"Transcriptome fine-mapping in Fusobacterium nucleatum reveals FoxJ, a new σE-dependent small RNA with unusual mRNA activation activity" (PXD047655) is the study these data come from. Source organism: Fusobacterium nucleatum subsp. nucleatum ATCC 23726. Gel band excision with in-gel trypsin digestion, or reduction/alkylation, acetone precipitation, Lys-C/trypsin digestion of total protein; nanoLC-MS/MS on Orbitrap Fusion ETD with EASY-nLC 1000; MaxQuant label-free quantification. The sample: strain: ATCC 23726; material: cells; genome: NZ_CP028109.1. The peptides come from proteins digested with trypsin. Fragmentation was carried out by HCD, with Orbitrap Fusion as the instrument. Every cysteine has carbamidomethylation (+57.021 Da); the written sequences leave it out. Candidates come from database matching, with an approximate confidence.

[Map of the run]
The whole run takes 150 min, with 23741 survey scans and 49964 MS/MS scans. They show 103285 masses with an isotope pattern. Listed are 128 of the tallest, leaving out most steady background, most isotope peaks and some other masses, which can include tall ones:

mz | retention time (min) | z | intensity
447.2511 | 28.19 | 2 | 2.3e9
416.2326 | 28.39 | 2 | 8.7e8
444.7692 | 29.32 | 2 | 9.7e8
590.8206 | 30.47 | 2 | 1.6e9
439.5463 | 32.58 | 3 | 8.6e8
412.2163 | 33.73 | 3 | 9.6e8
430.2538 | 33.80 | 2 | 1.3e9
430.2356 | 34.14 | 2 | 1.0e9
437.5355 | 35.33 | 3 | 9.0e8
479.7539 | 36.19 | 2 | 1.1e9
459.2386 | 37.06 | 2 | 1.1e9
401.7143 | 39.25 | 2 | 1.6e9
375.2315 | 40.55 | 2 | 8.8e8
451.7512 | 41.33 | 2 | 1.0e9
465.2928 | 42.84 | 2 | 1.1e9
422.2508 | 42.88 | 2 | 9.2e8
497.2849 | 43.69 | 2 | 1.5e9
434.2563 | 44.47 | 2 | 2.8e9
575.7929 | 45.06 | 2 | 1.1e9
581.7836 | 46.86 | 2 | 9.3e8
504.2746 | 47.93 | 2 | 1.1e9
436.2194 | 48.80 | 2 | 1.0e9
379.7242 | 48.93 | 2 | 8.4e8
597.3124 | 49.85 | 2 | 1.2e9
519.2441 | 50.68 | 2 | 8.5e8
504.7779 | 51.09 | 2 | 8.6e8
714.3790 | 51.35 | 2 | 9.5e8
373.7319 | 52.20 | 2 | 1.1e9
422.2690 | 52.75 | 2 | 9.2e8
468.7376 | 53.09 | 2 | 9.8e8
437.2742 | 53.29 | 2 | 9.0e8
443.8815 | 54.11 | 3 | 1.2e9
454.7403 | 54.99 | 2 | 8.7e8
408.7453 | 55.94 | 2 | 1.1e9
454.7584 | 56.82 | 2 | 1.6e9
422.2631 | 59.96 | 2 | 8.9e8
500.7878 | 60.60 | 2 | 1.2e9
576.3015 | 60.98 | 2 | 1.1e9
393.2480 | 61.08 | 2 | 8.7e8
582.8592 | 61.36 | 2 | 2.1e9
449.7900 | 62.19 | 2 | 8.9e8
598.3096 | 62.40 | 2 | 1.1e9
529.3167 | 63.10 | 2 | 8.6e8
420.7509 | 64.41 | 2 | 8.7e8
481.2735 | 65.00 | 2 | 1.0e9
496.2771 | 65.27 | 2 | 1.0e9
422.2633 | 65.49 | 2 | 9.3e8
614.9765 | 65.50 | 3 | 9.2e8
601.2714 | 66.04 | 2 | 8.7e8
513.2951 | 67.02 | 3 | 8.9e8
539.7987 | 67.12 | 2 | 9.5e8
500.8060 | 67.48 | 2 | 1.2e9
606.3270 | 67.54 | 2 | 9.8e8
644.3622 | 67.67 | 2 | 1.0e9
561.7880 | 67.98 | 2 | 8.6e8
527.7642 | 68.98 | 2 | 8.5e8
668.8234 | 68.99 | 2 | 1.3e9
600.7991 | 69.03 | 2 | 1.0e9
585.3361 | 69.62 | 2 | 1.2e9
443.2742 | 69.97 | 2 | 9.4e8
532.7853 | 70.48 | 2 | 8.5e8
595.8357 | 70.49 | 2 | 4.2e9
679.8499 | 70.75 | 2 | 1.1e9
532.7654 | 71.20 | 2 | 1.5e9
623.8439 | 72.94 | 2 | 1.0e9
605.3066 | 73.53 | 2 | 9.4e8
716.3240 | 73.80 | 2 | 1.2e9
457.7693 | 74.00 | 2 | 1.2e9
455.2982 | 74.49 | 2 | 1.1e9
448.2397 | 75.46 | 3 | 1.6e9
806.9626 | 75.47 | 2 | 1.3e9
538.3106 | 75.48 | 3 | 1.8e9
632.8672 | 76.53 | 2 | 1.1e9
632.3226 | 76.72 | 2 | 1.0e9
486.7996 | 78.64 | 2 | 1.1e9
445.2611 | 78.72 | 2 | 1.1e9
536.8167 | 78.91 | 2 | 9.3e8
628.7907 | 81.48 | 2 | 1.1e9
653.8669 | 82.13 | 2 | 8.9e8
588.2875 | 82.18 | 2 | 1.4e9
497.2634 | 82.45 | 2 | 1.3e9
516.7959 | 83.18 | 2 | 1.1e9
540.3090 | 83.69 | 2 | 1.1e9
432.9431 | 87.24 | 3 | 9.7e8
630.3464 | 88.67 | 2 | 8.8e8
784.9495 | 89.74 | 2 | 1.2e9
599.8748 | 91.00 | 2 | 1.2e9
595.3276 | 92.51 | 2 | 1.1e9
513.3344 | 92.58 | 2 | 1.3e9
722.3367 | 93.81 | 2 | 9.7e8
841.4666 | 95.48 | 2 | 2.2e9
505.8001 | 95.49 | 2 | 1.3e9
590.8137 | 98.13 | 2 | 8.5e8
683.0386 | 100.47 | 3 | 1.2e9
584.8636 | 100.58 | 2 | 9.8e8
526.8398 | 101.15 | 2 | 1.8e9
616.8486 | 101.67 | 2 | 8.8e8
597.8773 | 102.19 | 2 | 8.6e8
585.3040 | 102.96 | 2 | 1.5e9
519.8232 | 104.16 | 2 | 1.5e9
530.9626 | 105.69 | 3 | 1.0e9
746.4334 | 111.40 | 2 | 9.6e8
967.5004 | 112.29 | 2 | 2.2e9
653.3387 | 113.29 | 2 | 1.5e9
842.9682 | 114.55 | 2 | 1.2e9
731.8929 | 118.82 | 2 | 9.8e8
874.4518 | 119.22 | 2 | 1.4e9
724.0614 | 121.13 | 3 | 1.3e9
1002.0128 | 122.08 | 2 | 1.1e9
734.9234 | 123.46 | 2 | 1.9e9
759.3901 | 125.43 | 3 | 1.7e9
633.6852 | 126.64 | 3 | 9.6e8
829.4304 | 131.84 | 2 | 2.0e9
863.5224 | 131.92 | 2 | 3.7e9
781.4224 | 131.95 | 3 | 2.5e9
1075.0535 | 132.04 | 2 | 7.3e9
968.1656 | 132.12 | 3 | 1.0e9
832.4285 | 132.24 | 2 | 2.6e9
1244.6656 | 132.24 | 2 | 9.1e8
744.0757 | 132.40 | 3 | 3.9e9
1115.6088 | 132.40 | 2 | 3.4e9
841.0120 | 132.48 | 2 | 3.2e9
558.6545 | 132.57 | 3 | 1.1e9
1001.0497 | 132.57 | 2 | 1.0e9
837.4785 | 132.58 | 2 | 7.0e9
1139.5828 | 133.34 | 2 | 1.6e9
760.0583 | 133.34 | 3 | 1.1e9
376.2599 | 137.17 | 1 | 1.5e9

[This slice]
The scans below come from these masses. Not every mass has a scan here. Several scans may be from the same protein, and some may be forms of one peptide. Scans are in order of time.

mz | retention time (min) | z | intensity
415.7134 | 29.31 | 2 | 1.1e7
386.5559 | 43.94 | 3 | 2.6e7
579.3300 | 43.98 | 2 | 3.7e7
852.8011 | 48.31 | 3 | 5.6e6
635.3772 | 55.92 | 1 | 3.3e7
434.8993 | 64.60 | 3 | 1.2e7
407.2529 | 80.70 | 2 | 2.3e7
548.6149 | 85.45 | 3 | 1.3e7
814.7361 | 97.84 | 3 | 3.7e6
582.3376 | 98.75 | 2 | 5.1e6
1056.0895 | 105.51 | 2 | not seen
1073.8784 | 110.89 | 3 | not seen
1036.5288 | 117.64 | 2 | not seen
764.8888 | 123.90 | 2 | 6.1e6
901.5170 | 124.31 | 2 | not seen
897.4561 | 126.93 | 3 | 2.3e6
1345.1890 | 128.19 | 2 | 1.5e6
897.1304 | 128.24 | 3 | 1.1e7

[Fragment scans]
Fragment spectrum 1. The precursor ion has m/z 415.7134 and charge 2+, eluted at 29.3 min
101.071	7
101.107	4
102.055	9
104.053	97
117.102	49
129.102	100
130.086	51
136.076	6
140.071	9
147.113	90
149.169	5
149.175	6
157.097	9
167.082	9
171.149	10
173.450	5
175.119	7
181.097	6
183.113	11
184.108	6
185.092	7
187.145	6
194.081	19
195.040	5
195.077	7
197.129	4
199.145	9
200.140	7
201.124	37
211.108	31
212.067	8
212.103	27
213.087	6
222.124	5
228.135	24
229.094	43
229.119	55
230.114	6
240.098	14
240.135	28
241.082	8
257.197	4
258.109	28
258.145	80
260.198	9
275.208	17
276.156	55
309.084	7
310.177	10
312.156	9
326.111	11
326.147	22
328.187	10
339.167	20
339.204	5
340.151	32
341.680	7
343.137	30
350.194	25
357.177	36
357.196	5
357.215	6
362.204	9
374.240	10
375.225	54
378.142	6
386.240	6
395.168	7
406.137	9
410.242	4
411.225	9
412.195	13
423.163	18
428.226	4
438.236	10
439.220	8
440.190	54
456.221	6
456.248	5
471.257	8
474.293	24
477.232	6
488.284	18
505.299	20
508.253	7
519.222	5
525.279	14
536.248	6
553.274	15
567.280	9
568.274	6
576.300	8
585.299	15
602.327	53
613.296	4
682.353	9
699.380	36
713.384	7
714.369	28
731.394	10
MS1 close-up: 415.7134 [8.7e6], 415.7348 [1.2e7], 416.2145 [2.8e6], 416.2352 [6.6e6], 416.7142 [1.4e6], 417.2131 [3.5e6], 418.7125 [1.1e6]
Best hit: MPNNNIK (99%)
Source protein: Lon protease (lon, Q8RHK0)
Assignments: 129.10 [y1-H2O]; 104.05 [immonium M]; 147.11 [y1]; 440.19 [internal PNNN]; 602.33 [y5]; 130.09 [y1-NH3]; 699.38 [y6]; 343.14 [internal NNN]; 350.19 [y6++]; 326.15 [internal PNN]; 488.28 [y4]; 553.27 [internal PNNNI]; 585.30 [y5-NH3]; 374.24 [y3]; 682.35 [y6-NH3]; 260.20 [y2]; 471.26 [y4-NH3]; 341.68 [y6-NH3++]; 456.22 [internal NNNI]; 357.22 [y3-NH3]; 101.11 [immonium K]
Further peaks fit a co-eluting peptide: VQEVVEK, 2+, precursor 415.73. Ions: 228.14 [b2]; 276.16 [y2]; 357.18 [b3]; 375.23 [y3]; 456.25 [b4]; 474.29 [y4]; 731.39 [y6]

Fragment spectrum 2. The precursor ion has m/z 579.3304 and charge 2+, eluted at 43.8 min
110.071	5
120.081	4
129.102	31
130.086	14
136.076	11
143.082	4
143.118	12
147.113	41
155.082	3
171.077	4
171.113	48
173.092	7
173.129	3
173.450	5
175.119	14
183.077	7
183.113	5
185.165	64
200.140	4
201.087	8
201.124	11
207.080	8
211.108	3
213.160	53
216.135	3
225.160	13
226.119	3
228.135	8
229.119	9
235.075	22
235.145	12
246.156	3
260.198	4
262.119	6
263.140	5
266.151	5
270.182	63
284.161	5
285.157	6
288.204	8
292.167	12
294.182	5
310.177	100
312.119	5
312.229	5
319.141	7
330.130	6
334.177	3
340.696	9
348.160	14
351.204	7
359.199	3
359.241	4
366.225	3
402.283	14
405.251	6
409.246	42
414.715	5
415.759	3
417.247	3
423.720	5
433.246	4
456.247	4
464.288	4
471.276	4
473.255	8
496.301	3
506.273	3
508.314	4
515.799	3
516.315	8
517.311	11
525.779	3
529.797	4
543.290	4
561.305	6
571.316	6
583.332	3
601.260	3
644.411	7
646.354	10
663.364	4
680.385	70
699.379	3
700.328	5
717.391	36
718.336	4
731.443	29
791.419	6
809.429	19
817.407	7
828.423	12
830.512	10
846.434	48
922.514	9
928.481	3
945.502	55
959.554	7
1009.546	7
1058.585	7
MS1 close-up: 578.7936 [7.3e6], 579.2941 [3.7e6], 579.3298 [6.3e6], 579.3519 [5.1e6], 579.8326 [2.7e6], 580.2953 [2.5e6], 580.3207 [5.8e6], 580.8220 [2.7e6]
Best hit: VLVEAEDRVK (99%)
Source protein: Lon protease (lon, Q8RHK0)
Assignments: 185.17 [a2]; 945.50 [y8]; 213.16 [b2]; 846.43 [y7]; 147.11 [y1]; 717.39 [y6]; 129.10 [y1-H2O]; 402.28 [y3]; 130.09 [y1-NH3]; 828.42 [y7-H2O]; 517.31 [y4]; 646.35 [y5]; 473.26 [y8++]; 1058.59 [y9]; 330.13 [internal EAE]; 312.12 [internal EAE-H2O]; 423.72 [y7++]; 414.72 [y7-H2O++]; 312.23 [b3]; 529.80 [y9++]; 359.20 [y6++]; 928.48 [y8-NH3]; 699.38 [y6-H2O]
Further peaks fit a co-eluting peptide: M[Oxidation]SLEPSHLAR, 2+, precursor 578.79. Ions: 175.12 [y1]; 235.08 [b2]; 246.16 [y2]; 348.16 [b3]; 359.24 [y3]; 496.30 [y4]; 583.33 [y5]; 680.39 [y6]; 809.43 [y7]; 922.51 [y8]; 1009.55 [y9]

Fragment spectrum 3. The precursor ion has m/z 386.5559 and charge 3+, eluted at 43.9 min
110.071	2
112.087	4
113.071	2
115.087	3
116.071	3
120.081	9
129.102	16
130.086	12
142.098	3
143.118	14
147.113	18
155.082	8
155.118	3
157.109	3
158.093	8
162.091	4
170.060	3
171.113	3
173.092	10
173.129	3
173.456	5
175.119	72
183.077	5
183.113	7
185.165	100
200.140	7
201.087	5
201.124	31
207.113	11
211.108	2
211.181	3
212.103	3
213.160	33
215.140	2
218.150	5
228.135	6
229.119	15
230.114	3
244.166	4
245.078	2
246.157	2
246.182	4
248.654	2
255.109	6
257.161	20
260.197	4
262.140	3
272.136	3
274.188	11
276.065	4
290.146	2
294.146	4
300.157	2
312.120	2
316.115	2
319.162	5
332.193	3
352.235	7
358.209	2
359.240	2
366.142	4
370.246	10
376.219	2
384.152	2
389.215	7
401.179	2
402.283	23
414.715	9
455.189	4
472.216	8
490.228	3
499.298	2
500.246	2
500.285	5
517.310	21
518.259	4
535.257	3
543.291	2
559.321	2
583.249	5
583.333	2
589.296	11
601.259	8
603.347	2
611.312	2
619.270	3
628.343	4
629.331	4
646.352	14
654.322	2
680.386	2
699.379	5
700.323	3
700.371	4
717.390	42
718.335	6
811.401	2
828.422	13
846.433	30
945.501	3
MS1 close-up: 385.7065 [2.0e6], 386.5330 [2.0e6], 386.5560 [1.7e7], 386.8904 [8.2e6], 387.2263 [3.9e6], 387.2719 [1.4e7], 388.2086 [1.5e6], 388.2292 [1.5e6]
The same neutral mass as scan 2, in a different charge state and at about the same time. Shared peaks include that scan's b2, y1, y3, y4, y5, y6, y7 and y8.
Best hit: VLVEAEDRVK (99%)
Source protein: Lon protease (lon, Q8RHK0)
Assignments: 185.17 [a2]; 717.39 [y6]; 213.16 [b2]; 201.12 [internal VE-CO]; 846.43 [y7]; 402.28 [y3]; 517.31 [y4]; 147.11 [y1]; 129.10 [y1-H2O]; 229.12 [internal VE]; 646.35 [y5]; 828.42 [y7-H2O]; 130.09 [y1-NH3]; 173.09 [internal EA-CO]; 414.72 [y7-H2O++]; 472.22 [internal AEDR]; 699.38 [y6-H2O]; 500.29 [y4-NH3]; 201.09 [internal EA]; 183.08 [internal EA-H2O]; 628.34 [y5-H2O]; 246.18 [y2]; 629.33 [y5-NH3]; 112.09 [immonium R-NH3]; 945.50 [y8]; 272.14 [internal DR]; 499.30 [y4-H2O]; 211.11 [internal VE-H2O]; 500.25 [internal EDRV]; 245.08 [internal ED]; 300.16 [internal VEA]; 401.18 [internal EDR]; 316.12 [internal AED]

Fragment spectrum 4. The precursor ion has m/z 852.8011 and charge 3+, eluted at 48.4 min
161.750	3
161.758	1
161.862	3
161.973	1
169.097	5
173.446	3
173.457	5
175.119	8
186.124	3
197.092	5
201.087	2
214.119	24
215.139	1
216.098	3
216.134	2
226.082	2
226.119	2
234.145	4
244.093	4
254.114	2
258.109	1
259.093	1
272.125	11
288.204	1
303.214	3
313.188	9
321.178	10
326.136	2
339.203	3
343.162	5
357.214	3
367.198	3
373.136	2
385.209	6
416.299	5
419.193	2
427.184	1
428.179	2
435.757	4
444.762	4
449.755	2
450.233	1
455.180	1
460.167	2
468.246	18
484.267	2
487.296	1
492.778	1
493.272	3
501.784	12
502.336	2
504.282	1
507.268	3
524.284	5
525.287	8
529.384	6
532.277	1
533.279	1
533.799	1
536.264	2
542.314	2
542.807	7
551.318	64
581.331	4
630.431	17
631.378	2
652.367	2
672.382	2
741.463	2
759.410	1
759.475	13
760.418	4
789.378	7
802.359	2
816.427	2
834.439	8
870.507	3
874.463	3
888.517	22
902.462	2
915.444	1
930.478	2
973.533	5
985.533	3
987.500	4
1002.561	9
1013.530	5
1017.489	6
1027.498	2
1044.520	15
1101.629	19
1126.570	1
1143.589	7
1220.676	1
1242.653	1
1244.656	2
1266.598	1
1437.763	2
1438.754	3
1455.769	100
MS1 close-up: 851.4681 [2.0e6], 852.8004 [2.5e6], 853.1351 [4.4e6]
Best hit: none found

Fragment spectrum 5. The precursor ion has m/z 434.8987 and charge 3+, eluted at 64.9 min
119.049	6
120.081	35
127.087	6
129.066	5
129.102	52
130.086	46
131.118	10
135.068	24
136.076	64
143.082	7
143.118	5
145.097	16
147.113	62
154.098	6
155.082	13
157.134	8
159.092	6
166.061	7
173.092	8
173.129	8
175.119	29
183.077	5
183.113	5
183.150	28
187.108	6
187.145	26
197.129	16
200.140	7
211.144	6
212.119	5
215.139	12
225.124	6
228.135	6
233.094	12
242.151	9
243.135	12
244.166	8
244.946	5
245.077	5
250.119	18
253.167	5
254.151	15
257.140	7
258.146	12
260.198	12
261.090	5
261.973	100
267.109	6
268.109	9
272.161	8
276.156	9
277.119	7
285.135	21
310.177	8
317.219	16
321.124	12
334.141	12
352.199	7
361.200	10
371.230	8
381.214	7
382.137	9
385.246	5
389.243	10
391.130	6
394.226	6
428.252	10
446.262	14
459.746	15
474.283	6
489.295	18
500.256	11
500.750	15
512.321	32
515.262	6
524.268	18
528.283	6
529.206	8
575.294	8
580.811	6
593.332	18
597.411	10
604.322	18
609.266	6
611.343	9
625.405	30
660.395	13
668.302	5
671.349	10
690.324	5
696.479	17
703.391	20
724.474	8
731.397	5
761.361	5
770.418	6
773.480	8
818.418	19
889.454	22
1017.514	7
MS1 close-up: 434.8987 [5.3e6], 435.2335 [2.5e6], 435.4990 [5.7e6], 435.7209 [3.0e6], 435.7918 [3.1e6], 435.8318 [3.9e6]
Best hit: ATIQADVDRWK (99%)
Source protein: Riboflavin biosynthesis protein (ribF, D5RBN4)
Assignments: 147.11 [y1]; 129.10 [y1-H2O]; 130.09 [y1-NH3]; 889.45 [y7]; 703.39 [y5]; 818.42 [y6]; 489.30 [y3]; 604.32 [y4]; 145.10 [a2]; 500.75 [y8-NH3++]; 155.08 [b2-H2O]; 500.26 [y8-H2O++]; 173.09 [b2]; 1017.51 [y8]; 352.20 [y5++]; 159.09 [immonium W]

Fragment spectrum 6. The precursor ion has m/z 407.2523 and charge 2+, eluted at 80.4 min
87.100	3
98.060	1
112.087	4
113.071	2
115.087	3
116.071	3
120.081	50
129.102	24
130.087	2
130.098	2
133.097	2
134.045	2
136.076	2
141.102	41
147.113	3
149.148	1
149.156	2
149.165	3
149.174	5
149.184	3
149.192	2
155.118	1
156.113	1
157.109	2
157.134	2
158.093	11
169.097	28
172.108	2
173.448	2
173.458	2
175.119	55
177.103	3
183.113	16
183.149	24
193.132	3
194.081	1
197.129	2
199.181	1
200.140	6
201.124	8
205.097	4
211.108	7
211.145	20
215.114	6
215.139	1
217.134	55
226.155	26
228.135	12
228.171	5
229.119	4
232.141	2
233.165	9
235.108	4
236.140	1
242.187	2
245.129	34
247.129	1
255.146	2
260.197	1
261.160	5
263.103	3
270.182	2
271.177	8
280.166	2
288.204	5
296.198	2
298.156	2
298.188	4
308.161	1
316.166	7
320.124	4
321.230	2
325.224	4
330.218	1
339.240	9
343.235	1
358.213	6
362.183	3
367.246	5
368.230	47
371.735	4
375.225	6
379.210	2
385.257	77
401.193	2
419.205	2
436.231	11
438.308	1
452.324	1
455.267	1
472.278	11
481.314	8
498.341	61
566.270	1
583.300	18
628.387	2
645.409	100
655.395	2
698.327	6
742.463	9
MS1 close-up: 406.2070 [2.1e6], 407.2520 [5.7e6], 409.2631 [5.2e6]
Best hit: APFLPIR (99%)
Source protein: Lon protease (lon, Q8RHK0)
Assignments: 645.41 [y5]; 385.26 [y3]; 498.34 [y4]; 217.13 [internal PF-CO]; 175.12 [y1]; 120.08 [immonium F]; 368.23 [y3-NH3]; 141.10 [a2]; 245.13 [internal PF]; 169.10 [b2]; 183.15 [internal LP-CO]; 211.15 [internal LP]; 158.09 [y1-NH3]; 233.17 [internal FL-CO]; 742.46 [y6]; 481.31 [y4-NH3]; 271.18 [y2-NH3]; 316.17 [b3]; 358.21 [internal PFL]; 288.20 [y2]; 261.16 [internal FL]; 367.25 [y3-H2O]; 371.74 [y6++]; 112.09 [immonium R-NH3]; 298.16 [b3-H2O]; 157.11 [y1-H2O]; 628.39 [y5-NH3]; 455.27 [internal PFLP]
Further peaks fit a co-eluting peptide: IDFGFGR, 2+, precursor 406.21. Ions: 229.12 [b2]; 232.14 [y2]; 379.21 [y3]; 436.23 [y4]; 583.30 [y5]; 698.33 [y6]

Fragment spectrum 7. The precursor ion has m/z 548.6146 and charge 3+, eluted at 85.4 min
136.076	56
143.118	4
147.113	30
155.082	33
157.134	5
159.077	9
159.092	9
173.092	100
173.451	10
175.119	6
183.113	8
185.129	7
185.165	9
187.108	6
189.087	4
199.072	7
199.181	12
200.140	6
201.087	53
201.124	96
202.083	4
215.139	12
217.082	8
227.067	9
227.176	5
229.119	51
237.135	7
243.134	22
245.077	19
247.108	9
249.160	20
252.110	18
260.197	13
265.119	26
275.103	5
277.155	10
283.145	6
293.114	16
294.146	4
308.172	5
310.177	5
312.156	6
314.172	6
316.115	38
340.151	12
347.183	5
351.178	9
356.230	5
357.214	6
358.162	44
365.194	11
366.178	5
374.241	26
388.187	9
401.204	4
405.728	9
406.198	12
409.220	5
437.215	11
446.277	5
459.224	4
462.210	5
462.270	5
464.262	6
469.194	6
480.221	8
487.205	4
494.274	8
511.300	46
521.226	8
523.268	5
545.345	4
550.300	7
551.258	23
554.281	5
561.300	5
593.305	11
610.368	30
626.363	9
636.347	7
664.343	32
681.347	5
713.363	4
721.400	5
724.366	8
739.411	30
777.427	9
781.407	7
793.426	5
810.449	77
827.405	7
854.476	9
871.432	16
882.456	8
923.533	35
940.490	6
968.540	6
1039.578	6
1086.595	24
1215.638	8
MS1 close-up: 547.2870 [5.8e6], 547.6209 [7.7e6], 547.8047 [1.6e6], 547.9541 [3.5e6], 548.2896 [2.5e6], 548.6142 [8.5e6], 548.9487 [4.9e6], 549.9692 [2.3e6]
Best hit: AEDLEYLAEVHNIK (99%)
Source protein: Riboflavin biosynthesis protein (ribF, D5RBN4)
Assignments: 173.09 [a2]; 201.12 [internal DL-CO]; 810.45 [y7]; 136.08 [immonium Y]; 201.09 [b2]; 229.12 [internal DL]; 511.30 [y4]; 358.16 [internal EDL]; 316.12 [b3]; 923.53 [y8]; 610.37 [y5]; 739.41 [y6]; 147.11 [y1]; 374.24 [y3]; 265.12 [internal EY-CO]; 1086.60 [y9]; 243.13 [internal LE]; 249.16 [internal YL-CO]; 245.08 [internal ED]; 252.11 [internal HN]; 293.11 [internal EY]; 260.20 [y2]; 215.14 [internal LE-CO]; 406.20 [internal LEY]; 340.15 [internal EDL-H2O]; 365.19 [internal HNI]; 437.22 [internal AEVH]; 277.16 [internal YL]; 388.19 [internal LEY-H2O]; 351.18 [internal VHN]; 227.07 [internal ED-H2O]; 405.73 [y7++]; 521.23 [internal DLEY]; 480.22 [internal EVHN]; 217.08 [internal ED-CO]; 494.27 [y4-NH3]; 1215.64 [y10]; 237.14 [internal VH]; 185.13 [internal LA]; 464.26 [internal VHNI]; 357.21 [y3-NH3]; 314.17 [internal LAE]; 366.18 [internal EVH]; 793.43 [y7-NH3]; 462.27 [y8++]; 356.23 [y3-H2O]; 721.40 [y6-H2O]; 275.10 [internal EY-H2O]; 157.13 [internal LA-CO]; 487.21 [internal EDLE]

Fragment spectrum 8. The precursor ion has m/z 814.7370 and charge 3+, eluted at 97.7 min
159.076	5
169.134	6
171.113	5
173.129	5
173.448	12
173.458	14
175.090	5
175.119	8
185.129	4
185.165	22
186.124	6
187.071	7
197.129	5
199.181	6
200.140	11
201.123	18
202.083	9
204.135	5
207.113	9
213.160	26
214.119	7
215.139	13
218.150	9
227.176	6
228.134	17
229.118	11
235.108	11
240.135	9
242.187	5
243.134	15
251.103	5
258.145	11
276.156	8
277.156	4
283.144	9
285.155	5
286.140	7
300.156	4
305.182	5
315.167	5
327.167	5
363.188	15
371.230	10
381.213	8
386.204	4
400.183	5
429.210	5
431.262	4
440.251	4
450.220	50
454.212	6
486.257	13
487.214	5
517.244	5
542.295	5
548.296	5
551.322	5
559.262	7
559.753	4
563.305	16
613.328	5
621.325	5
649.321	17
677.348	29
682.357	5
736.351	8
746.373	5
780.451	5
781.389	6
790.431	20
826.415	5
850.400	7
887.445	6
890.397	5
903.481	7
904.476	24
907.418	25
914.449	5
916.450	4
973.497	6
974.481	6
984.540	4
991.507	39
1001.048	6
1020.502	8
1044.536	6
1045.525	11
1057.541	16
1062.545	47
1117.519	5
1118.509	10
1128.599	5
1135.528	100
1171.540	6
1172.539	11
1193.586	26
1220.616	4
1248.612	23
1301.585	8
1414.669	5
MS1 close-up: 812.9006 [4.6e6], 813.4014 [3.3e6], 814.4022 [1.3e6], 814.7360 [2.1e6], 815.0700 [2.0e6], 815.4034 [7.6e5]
Best hit: KIEDYSNGLDIMASNLNISSEK isolated at M+1 (99%)
Source protein: Lon protease (lon, Q8RHK0)
Assignments: 1135.53 [b10]; 450.22 [y4]; 1062.55 [y10]; 991.51 [y9]; 677.35 [y6]; 1193.59 [y11]; 907.42 [b8]; 904.48 [y8]; 1248.61 [b11]; 790.43 [y7]; 201.12 [internal IS]; 228.13 [internal NL]; 649.32 [b5]; 563.31 [y5]; 363.19 [y3]; 243.13 [internal IE]; 215.14 [internal IE-CO]; 486.26 [b4]; 229.12 [internal LD]; 258.15 [y2-H2O]; 200.14 [internal NL-CO]; 1045.53 [y10-NH3]; 1118.51 [b10-NH3]; 371.23 [b3]; 202.08 [internal SN]; 736.35 [b6]; 276.16 [y2]; 1020.50 [b9]; 850.40 [b7]; 286.14 [internal GLD]; 559.26 [b10-H2O++]; 974.48 [y9-NH3]; 1044.54 [y10-H2O]; 454.21 [b8++]; 887.45 [y8-NH3]; 973.50 [y9-H2O]; 315.17 [internal SNL]; 171.11 [internal GL]; 429.21 [internal SNLN]; 159.08 [internal AS]; 1117.52 [b10-H2O]; 621.33 [a5]; 251.10 [internal YS]; 173.13 [internal IS-CO]; 242.19 [b2]; 285.16 [internal NGL]; 400.18 [internal NGLD]; 890.40 [b8-NH3]; 386.20 [internal ASNL]; 559.75 [b10-NH3++]; 1220.62 [a11]

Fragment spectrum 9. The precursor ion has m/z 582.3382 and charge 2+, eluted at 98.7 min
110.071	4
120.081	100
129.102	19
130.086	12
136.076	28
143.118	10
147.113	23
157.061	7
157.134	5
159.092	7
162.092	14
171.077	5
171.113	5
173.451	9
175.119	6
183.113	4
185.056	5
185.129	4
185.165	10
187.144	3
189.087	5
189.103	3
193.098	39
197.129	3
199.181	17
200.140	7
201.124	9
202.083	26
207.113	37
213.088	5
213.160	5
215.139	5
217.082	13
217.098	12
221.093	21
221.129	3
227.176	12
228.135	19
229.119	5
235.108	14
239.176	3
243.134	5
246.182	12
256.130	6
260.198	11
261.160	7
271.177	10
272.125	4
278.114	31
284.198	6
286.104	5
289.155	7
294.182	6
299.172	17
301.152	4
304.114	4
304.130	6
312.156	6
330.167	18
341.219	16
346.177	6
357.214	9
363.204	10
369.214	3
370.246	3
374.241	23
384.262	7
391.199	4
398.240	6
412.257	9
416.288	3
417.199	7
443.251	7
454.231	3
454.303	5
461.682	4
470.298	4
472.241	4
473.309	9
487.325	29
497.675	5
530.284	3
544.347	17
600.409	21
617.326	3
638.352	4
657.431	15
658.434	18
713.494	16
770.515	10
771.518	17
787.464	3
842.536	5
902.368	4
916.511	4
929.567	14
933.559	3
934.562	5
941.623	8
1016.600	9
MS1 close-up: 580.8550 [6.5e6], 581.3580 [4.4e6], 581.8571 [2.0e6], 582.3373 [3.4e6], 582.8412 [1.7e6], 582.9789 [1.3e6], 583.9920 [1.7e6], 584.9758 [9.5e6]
Best hit: FSSELILNLK (99%)
Source protein: Lon protease (lon, Q8RHK0)
Assignments: 120.08 [immonium F]; 207.11 [a2]; 487.33 [y4]; 374.24 [y3]; 147.11 [y1]; 600.41 [y5]; 129.10 [y1-H2O]; 330.17 [internal SEL]; 713.49 [y6]; 341.22 [internal ILN]; 235.11 [b2]; 929.57 [y8]; 130.09 [y1-NH3]; 217.10 [b2-H2O]; 260.20 [y2]; 1016.60 [y9]; 357.21 [y3-NH3]; 417.20 [internal SSEL]; 443.25 [internal SELI]; 312.16 [internal SEL-H2O]; 304.13 [b3-H2O]; 842.54 [y7]; 286.10 [internal SSE-H2O]; 454.30 [internal LILN]; 470.30 [y4-NH3]; 304.11 [internal SSE]
Further peaks fit a co-eluting peptide: GYGLLIAGGIVK, 2+, precursor 580.86. Ions: 221.09 [b2]; 246.18 [y2]; 278.11 [b3]; 391.20 [b4]; 416.29 [y4]; 473.31 [y5]; 544.35 [y6]; 657.43 [y7]; 770.52 [y8]

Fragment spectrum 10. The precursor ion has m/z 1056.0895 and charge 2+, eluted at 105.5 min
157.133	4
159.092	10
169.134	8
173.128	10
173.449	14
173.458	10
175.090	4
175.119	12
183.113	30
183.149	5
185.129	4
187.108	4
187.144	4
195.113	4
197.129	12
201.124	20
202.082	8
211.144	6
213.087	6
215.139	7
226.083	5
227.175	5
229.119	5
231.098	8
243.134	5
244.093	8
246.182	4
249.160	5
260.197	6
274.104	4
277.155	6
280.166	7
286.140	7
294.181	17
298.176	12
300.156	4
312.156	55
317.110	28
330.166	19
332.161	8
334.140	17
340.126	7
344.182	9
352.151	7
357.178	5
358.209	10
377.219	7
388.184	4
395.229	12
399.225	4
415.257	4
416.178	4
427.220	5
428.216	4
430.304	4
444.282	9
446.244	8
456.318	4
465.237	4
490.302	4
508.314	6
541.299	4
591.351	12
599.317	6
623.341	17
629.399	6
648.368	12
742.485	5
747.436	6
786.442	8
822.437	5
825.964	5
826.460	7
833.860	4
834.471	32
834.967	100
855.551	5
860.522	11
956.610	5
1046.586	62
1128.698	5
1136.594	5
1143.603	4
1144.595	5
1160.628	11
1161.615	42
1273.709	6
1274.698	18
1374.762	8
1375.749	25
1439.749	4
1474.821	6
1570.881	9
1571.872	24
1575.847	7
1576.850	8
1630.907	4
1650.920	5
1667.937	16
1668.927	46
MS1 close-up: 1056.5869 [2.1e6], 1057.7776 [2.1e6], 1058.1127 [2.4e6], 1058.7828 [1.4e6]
Best hit: VTELPPVTLDGELVSSSVIR (99%)
Source protein: Riboflavin biosynthesis protein (ribF, D5RBN4) (or a close relative)
Assignments: 834.97 [y16++]; 1046.59 [y10]; 312.16 [b3-H2O]; 1668.93 [y16]; 1161.62 [y11]; 183.11 [b2-H2O]; 1375.75 [y13]; 1571.87 [y15]; 201.12 [b2]; 330.17 [b3]; 1274.70 [y12]; 623.34 [internal PPVTLD]; 294.18 [internal PPV]; 197.13 [internal PV]; 395.23 [internal PPVT]; 298.18 [internal PVT]; 175.12 [y1]; 648.37 [y6]; 860.52 [y8]; 173.13 [a2]; 344.18 [internal TEL]; 169.13 [internal PV-CO]; 786.44 [y15++]; 231.10 [internal TE]; 286.14 [internal LDG]; 215.14 [internal TL]; 826.46 [y16-NH3++]; 280.17 [internal PVT-H2O]; 213.09 [internal TE-H2O]; 508.31 [internal PPVTL]; 1474.82 [y14]; 747.44 [y7]; 211.14 [internal LP]; 1650.92 [y16-H2O]; 243.13 [internal EL]; 183.15 [internal LP-CO]; 825.96 [y16-H2O++]; 229.12 [internal LD]; 1144.60 [y11-NH3]; 187.14 [internal TL-CO]; 195.11 [internal PP]; 187.11 [internal VS]; 300.16 [internal GEL]; 1143.60 [y11-H2O]; 399.23 [internal GELV]

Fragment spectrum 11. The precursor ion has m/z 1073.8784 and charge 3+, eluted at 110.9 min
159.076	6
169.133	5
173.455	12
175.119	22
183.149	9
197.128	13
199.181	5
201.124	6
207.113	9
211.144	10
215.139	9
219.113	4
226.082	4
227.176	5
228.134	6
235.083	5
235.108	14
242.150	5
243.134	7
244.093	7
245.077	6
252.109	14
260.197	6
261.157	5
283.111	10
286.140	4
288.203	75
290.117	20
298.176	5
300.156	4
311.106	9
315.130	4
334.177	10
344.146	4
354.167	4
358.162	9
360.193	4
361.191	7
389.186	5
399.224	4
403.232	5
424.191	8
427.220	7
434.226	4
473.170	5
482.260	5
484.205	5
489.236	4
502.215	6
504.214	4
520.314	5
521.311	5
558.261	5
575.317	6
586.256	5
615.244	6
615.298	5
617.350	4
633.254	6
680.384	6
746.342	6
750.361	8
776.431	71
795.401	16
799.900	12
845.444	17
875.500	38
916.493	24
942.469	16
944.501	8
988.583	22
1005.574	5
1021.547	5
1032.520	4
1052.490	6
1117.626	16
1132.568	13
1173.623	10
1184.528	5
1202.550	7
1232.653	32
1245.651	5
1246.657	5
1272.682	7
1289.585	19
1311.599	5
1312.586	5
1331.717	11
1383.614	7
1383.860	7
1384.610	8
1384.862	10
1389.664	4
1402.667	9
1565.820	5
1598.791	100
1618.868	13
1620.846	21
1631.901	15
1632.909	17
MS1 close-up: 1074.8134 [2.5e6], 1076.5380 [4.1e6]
Best hit: unknown

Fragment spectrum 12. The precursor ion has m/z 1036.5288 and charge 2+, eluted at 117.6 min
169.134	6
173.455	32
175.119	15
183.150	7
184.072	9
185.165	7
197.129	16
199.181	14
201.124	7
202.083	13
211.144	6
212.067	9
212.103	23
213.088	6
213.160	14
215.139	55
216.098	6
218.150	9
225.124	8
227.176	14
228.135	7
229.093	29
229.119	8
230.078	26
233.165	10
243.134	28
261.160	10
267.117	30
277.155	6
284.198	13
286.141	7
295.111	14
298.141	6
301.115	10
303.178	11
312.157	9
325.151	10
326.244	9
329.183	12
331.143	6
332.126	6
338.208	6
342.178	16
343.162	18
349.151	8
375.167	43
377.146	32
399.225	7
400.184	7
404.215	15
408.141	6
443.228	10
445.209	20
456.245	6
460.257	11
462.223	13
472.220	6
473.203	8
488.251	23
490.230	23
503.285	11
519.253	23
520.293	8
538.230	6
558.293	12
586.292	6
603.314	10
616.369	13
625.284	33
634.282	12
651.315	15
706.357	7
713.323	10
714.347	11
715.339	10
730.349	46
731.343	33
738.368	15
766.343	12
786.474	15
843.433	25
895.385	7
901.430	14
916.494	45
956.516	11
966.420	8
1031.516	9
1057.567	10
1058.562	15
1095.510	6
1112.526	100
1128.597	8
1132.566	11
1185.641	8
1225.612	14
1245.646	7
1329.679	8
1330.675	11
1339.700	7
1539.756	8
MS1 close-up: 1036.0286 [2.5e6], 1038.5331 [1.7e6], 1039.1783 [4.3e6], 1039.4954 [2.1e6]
Best hit: no confident match

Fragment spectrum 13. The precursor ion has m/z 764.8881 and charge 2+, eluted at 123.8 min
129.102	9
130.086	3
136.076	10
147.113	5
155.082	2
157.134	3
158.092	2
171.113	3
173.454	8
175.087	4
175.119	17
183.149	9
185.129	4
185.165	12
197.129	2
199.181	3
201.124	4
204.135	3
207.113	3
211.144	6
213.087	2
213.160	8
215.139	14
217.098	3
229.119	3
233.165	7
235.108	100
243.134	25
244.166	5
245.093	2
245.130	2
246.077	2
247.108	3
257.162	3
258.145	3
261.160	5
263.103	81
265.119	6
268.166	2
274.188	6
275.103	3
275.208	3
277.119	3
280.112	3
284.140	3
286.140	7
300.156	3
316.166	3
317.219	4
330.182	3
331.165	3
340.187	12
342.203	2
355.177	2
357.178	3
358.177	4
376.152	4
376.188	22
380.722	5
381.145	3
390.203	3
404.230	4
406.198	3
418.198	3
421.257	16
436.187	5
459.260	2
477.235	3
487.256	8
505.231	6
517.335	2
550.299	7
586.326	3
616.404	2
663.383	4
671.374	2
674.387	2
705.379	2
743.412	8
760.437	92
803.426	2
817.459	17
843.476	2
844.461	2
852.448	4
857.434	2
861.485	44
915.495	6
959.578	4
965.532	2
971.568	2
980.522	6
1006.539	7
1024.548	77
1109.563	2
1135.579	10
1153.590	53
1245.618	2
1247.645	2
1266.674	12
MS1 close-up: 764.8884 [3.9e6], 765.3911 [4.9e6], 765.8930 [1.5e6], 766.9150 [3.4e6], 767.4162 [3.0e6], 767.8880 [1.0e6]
Best hit: DFLEYTPLEFVR (99%)
Source protein: Riboflavin biosynthesis protein (ribF, D5RBN4)
Assignments: 235.11 [a2]; 760.44 [y6]; 263.10 [b2]; 1024.55 [y8]; 1153.59 [y9]; 861.49 [y7]; 243.13 [internal LE]; 376.19 [b3]; 175.12 [y1]; 421.26 [y3]; 215.14 [internal LE-CO]; 1266.67 [y10]; 340.19 [internal PLE]; 136.08 [immonium Y]; 1135.58 [y9-H2O]; 183.15 [internal PL-CO]; 743.41 [y6-NH3]; 487.26 [internal PLEF]; 550.30 [y4]; 233.17 [internal FL-CO]; 1006.54 [y8-H2O]; 265.12 [internal YT]; 211.14 [internal PL]; 505.23 [b4]; 274.19 [y2]; 380.72 [y6++]; 261.16 [internal FL]; 358.18 [b3-H2O]; 663.38 [y5]; 404.23 [y3-NH3]; 277.12 [internal EF]; 477.24 [a4]; 257.16 [y2-NH3]; 586.33 [internal PLEFV]; 247.11 [internal YT-H2O]; 390.20 [internal FLE]; 406.20 [internal LEY]; 844.46 [y7-NH3]; 843.48 [y7-H2O]; 245.09 [b2-H2O]; 158.09 [y1-NH3]

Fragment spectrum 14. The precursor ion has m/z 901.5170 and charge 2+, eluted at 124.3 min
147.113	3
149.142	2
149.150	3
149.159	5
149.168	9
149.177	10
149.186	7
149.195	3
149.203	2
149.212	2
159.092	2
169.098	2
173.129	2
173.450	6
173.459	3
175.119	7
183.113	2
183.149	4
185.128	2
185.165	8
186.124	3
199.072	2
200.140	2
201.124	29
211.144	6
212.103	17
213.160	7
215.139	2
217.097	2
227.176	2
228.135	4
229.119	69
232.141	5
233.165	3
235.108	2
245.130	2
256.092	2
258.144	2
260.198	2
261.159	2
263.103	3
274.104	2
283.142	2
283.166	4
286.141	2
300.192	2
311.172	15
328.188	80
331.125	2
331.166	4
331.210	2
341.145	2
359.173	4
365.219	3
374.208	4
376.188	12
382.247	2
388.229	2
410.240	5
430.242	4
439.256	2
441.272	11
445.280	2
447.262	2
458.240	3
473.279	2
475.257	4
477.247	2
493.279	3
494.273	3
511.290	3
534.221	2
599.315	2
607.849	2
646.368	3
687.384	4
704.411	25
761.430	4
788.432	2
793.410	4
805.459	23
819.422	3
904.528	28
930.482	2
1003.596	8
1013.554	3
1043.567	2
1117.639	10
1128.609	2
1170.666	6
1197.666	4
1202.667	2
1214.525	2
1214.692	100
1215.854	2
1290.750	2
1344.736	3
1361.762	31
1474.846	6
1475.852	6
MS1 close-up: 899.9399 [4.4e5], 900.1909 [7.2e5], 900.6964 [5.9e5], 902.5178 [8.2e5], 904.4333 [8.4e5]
Best hit: DLVIFPNVVTPIYVGR (99%)
Source protein: Lon protease (lon, Q8RHK0)
Assignments: 1214.69 [y11]; 328.19 [b3]; 229.12 [b2]; 1361.76 [y12]; 201.12 [a2]; 904.53 [y8]; 704.41 [y6]; 805.46 [y7]; 212.10 [internal PN]; 311.17 [internal PNV]; 441.27 [b4]; 1117.64 [y10]; 1003.60 [y9]; 185.17 [internal LV-CO]; 175.12 [y1]; 213.16 [internal LV]; 1475.85 [y13 isotope]; 211.14 [internal PI]; 1474.85 [y13]; 232.14 [y2]; 410.24 [internal PNVV]; 183.15 [internal PI-CO]; 1197.67 [y11-NH3]; 475.26 [internal TPIY]; 687.38 [y6-NH3]; 359.17 [internal FPN]; 374.21 [internal PIY]; 494.27 [y4]; 511.29 [internal PNVVT]; 1344.74 [y12-NH3]; 233.17 [internal IF-CO]; 458.24 [internal FPNV]; 300.19 [a3]; 261.16 [internal IF]; 477.25 [y4-NH3]; 331.21 [y3]; 607.85 [y11++]; 788.43 [y7-NH3]; 473.28 [internal PIYV]; 245.13 [internal FP]; 1290.75 [b12-H2O]

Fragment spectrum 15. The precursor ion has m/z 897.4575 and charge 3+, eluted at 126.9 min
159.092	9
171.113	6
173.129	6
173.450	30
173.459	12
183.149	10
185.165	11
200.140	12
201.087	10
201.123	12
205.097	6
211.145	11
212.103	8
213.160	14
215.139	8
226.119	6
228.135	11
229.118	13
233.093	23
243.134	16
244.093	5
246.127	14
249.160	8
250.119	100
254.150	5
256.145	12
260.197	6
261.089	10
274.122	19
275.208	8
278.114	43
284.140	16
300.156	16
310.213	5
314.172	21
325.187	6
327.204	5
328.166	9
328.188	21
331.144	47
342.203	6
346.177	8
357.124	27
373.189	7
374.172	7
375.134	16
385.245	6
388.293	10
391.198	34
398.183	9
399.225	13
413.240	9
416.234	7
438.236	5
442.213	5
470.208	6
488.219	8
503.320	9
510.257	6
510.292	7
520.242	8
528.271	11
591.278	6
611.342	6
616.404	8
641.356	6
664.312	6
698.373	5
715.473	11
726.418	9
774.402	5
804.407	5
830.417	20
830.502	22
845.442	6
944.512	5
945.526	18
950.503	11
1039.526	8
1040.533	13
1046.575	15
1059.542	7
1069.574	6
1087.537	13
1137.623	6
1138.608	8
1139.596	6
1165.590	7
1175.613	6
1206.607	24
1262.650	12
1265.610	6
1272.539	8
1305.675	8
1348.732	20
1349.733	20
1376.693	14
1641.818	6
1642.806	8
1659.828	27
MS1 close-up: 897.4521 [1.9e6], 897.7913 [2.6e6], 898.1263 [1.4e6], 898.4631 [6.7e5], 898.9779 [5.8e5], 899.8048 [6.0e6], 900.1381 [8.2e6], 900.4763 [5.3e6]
Best hit: NYIEAVLDLPWNSETN[Deamidated]DVLDLKK (99%)
Source protein: a variant or close relative of Lon protease (lon, Q8RHK0)
Assignments: 250.12 [a2]; 278.11 [b2]; 391.20 [b3]; 1659.83 [y14]; 830.50 [y7]; 328.19 [internal VLD]; 314.17 [internal IEA]; 830.42 [y14++]; 945.53 [y8]; 300.16 [internal EAV]; 1046.58 [y9]; 1376.69 [y12]; 399.23 [internal AVLD]; 1262.65 [y11]; 715.47 [y6]; 261.09 [b2-NH3]; 388.29 [y3]; 503.32 [y4]; 413.24 [internal IEAV]; 159.09 [immonium W]; 398.18 [internal PWN]; 275.21 [y2]; 1642.81 [y14-NH3]; 520.24 [b4]; 616.40 [y5]; 373.19 [b3-H2O]; 374.17 [b3-NH3]; 342.20 [internal LDL]; 591.28 [b5]; 1641.82 [y14-H2O]; 1175.61 [y10]

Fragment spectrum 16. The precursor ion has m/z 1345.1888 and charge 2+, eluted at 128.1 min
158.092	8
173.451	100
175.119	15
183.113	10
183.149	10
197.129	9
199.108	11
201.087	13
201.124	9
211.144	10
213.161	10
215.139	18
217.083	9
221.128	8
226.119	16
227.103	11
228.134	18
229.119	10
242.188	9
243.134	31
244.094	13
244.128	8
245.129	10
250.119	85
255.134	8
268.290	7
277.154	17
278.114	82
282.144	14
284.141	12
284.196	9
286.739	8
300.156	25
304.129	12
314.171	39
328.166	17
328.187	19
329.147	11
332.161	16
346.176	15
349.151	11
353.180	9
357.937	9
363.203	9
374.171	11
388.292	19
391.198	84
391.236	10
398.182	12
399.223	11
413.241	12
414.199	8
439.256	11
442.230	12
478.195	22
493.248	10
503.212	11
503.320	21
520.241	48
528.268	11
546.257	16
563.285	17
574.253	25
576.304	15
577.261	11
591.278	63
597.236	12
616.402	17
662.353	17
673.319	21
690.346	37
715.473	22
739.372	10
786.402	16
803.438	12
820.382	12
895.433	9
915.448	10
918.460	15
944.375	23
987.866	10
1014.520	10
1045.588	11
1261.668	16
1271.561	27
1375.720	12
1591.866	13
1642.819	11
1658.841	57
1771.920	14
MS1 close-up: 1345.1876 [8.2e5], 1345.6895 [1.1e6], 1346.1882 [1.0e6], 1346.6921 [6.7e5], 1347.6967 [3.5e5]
Against scan 15, this peptide measures about 0.99 Da lighter. The peaks in common include scan 15's b2, b3, b4, b5, y3, y4, y5 and y6. Moved by the same mass: that scan's y9 to 1045.59, y11 to 1261.67, y12 to 1375.72, y14 to 1658.84.
Best hit: NYIEAVLDLPWNSETNDVLDLKK (99%)
Source protein: a variant or close relative of Lon protease (lon, Q8RHK0)
Assignments: 250.12 [a2]; 391.20 [b3]; 278.11 [b2]; 591.28 [b5]; 1658.84 [y14]; 520.24 [b4]; 314.17 [internal IEA]; 690.35 [b6]; 243.13 [internal IE]; 574.25 [b5-NH3]; 300.16 [internal EAV]; 715.47 [y6]; 673.32 [b6-NH3]; 503.32 [y4]; 328.19 [internal VLD]; 388.29 [y3]; 215.14 [internal IE-CO]; 616.40 [y5]; 277.15 [internal YI]; 563.29 [a5]; 662.35 [a6]; 786.40 [b7-NH3]; 1261.67 [y11]; 918.46 [b8]; 1771.92 [y15]; 282.14 [internal EAV-H2O]; 201.09 [internal EA]; 284.14 [internal PW]; 442.23 [internal NDVL]; 1375.72 [y12]; 413.24 [internal IEAV]; 803.44 [b7]; 398.18 [internal PWN]; 439.26 [internal LDLP]; 374.17 [b3-NH3]; 399.22 [internal AVLD]; 329.15 [internal NDV]; 1045.59 [y9]; 503.21 [b4-NH3]; 211.14 [internal LP]; 1014.52 [b9-NH3]; 213.16 [internal VL]; 183.15 [internal LP-CO]; 229.12 [internal LD]; 217.08 [internal SE]; 242.19 [internal LK]; 363.20 [a3]; 284.20 [internal AVL]; 201.12 [internal LD-CO]

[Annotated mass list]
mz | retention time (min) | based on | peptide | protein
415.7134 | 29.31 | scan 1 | MPNNNIK | lon
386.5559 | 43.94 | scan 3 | VLVEAEDRVK | lon
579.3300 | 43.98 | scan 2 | VLVEAEDRVK | lon
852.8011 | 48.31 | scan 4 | unlabelled | -
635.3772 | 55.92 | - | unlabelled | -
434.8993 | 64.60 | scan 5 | ATIQADVDRWK | ribF
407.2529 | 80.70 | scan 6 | APFLPIR | lon
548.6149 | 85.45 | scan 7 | AEDLEYLAEVHNIK | ribF
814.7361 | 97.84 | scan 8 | KIEDYSNGLDIMASNLNISSEK isolated at M+1 | lon
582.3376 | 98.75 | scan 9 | FSSELILNLK | lon
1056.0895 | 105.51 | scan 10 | VTELPPVTLDGELVSSSVIR | ribF (or a close relative)
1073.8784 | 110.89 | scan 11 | unlabelled | -
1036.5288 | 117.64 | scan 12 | unlabelled | -
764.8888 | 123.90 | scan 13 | DFLEYTPLEFVR | ribF
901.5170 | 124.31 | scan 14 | DLVIFPNVVTPIYVGR | lon
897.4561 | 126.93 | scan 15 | NYIEAVLDLPWNSETN[Deamidated]DVLDLKK | a variant or close relative of lon
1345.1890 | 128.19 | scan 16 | NYIEAVLDLPWNSETNDVLDLKK | a variant or close relative of lon
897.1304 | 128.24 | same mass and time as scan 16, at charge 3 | NYIEAVLDLPWNSETNDVLDLKK | a variant or close relative of lon

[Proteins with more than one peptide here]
- Scans 1, 2, 3, 6, 8, 9, 14, 15 and 16: 7 peptides of Lon protease (lon, Q8RHK0) or of its close relatives.
- Scans 5, 7, 10 and 13: 4 peptides of Riboflavin biosynthesis protein (ribF, D5RBN4). These scans cover residues 97-108, 135-168 and 293-303 of its 319 residues. 1 of the peptides could also come from a close relative.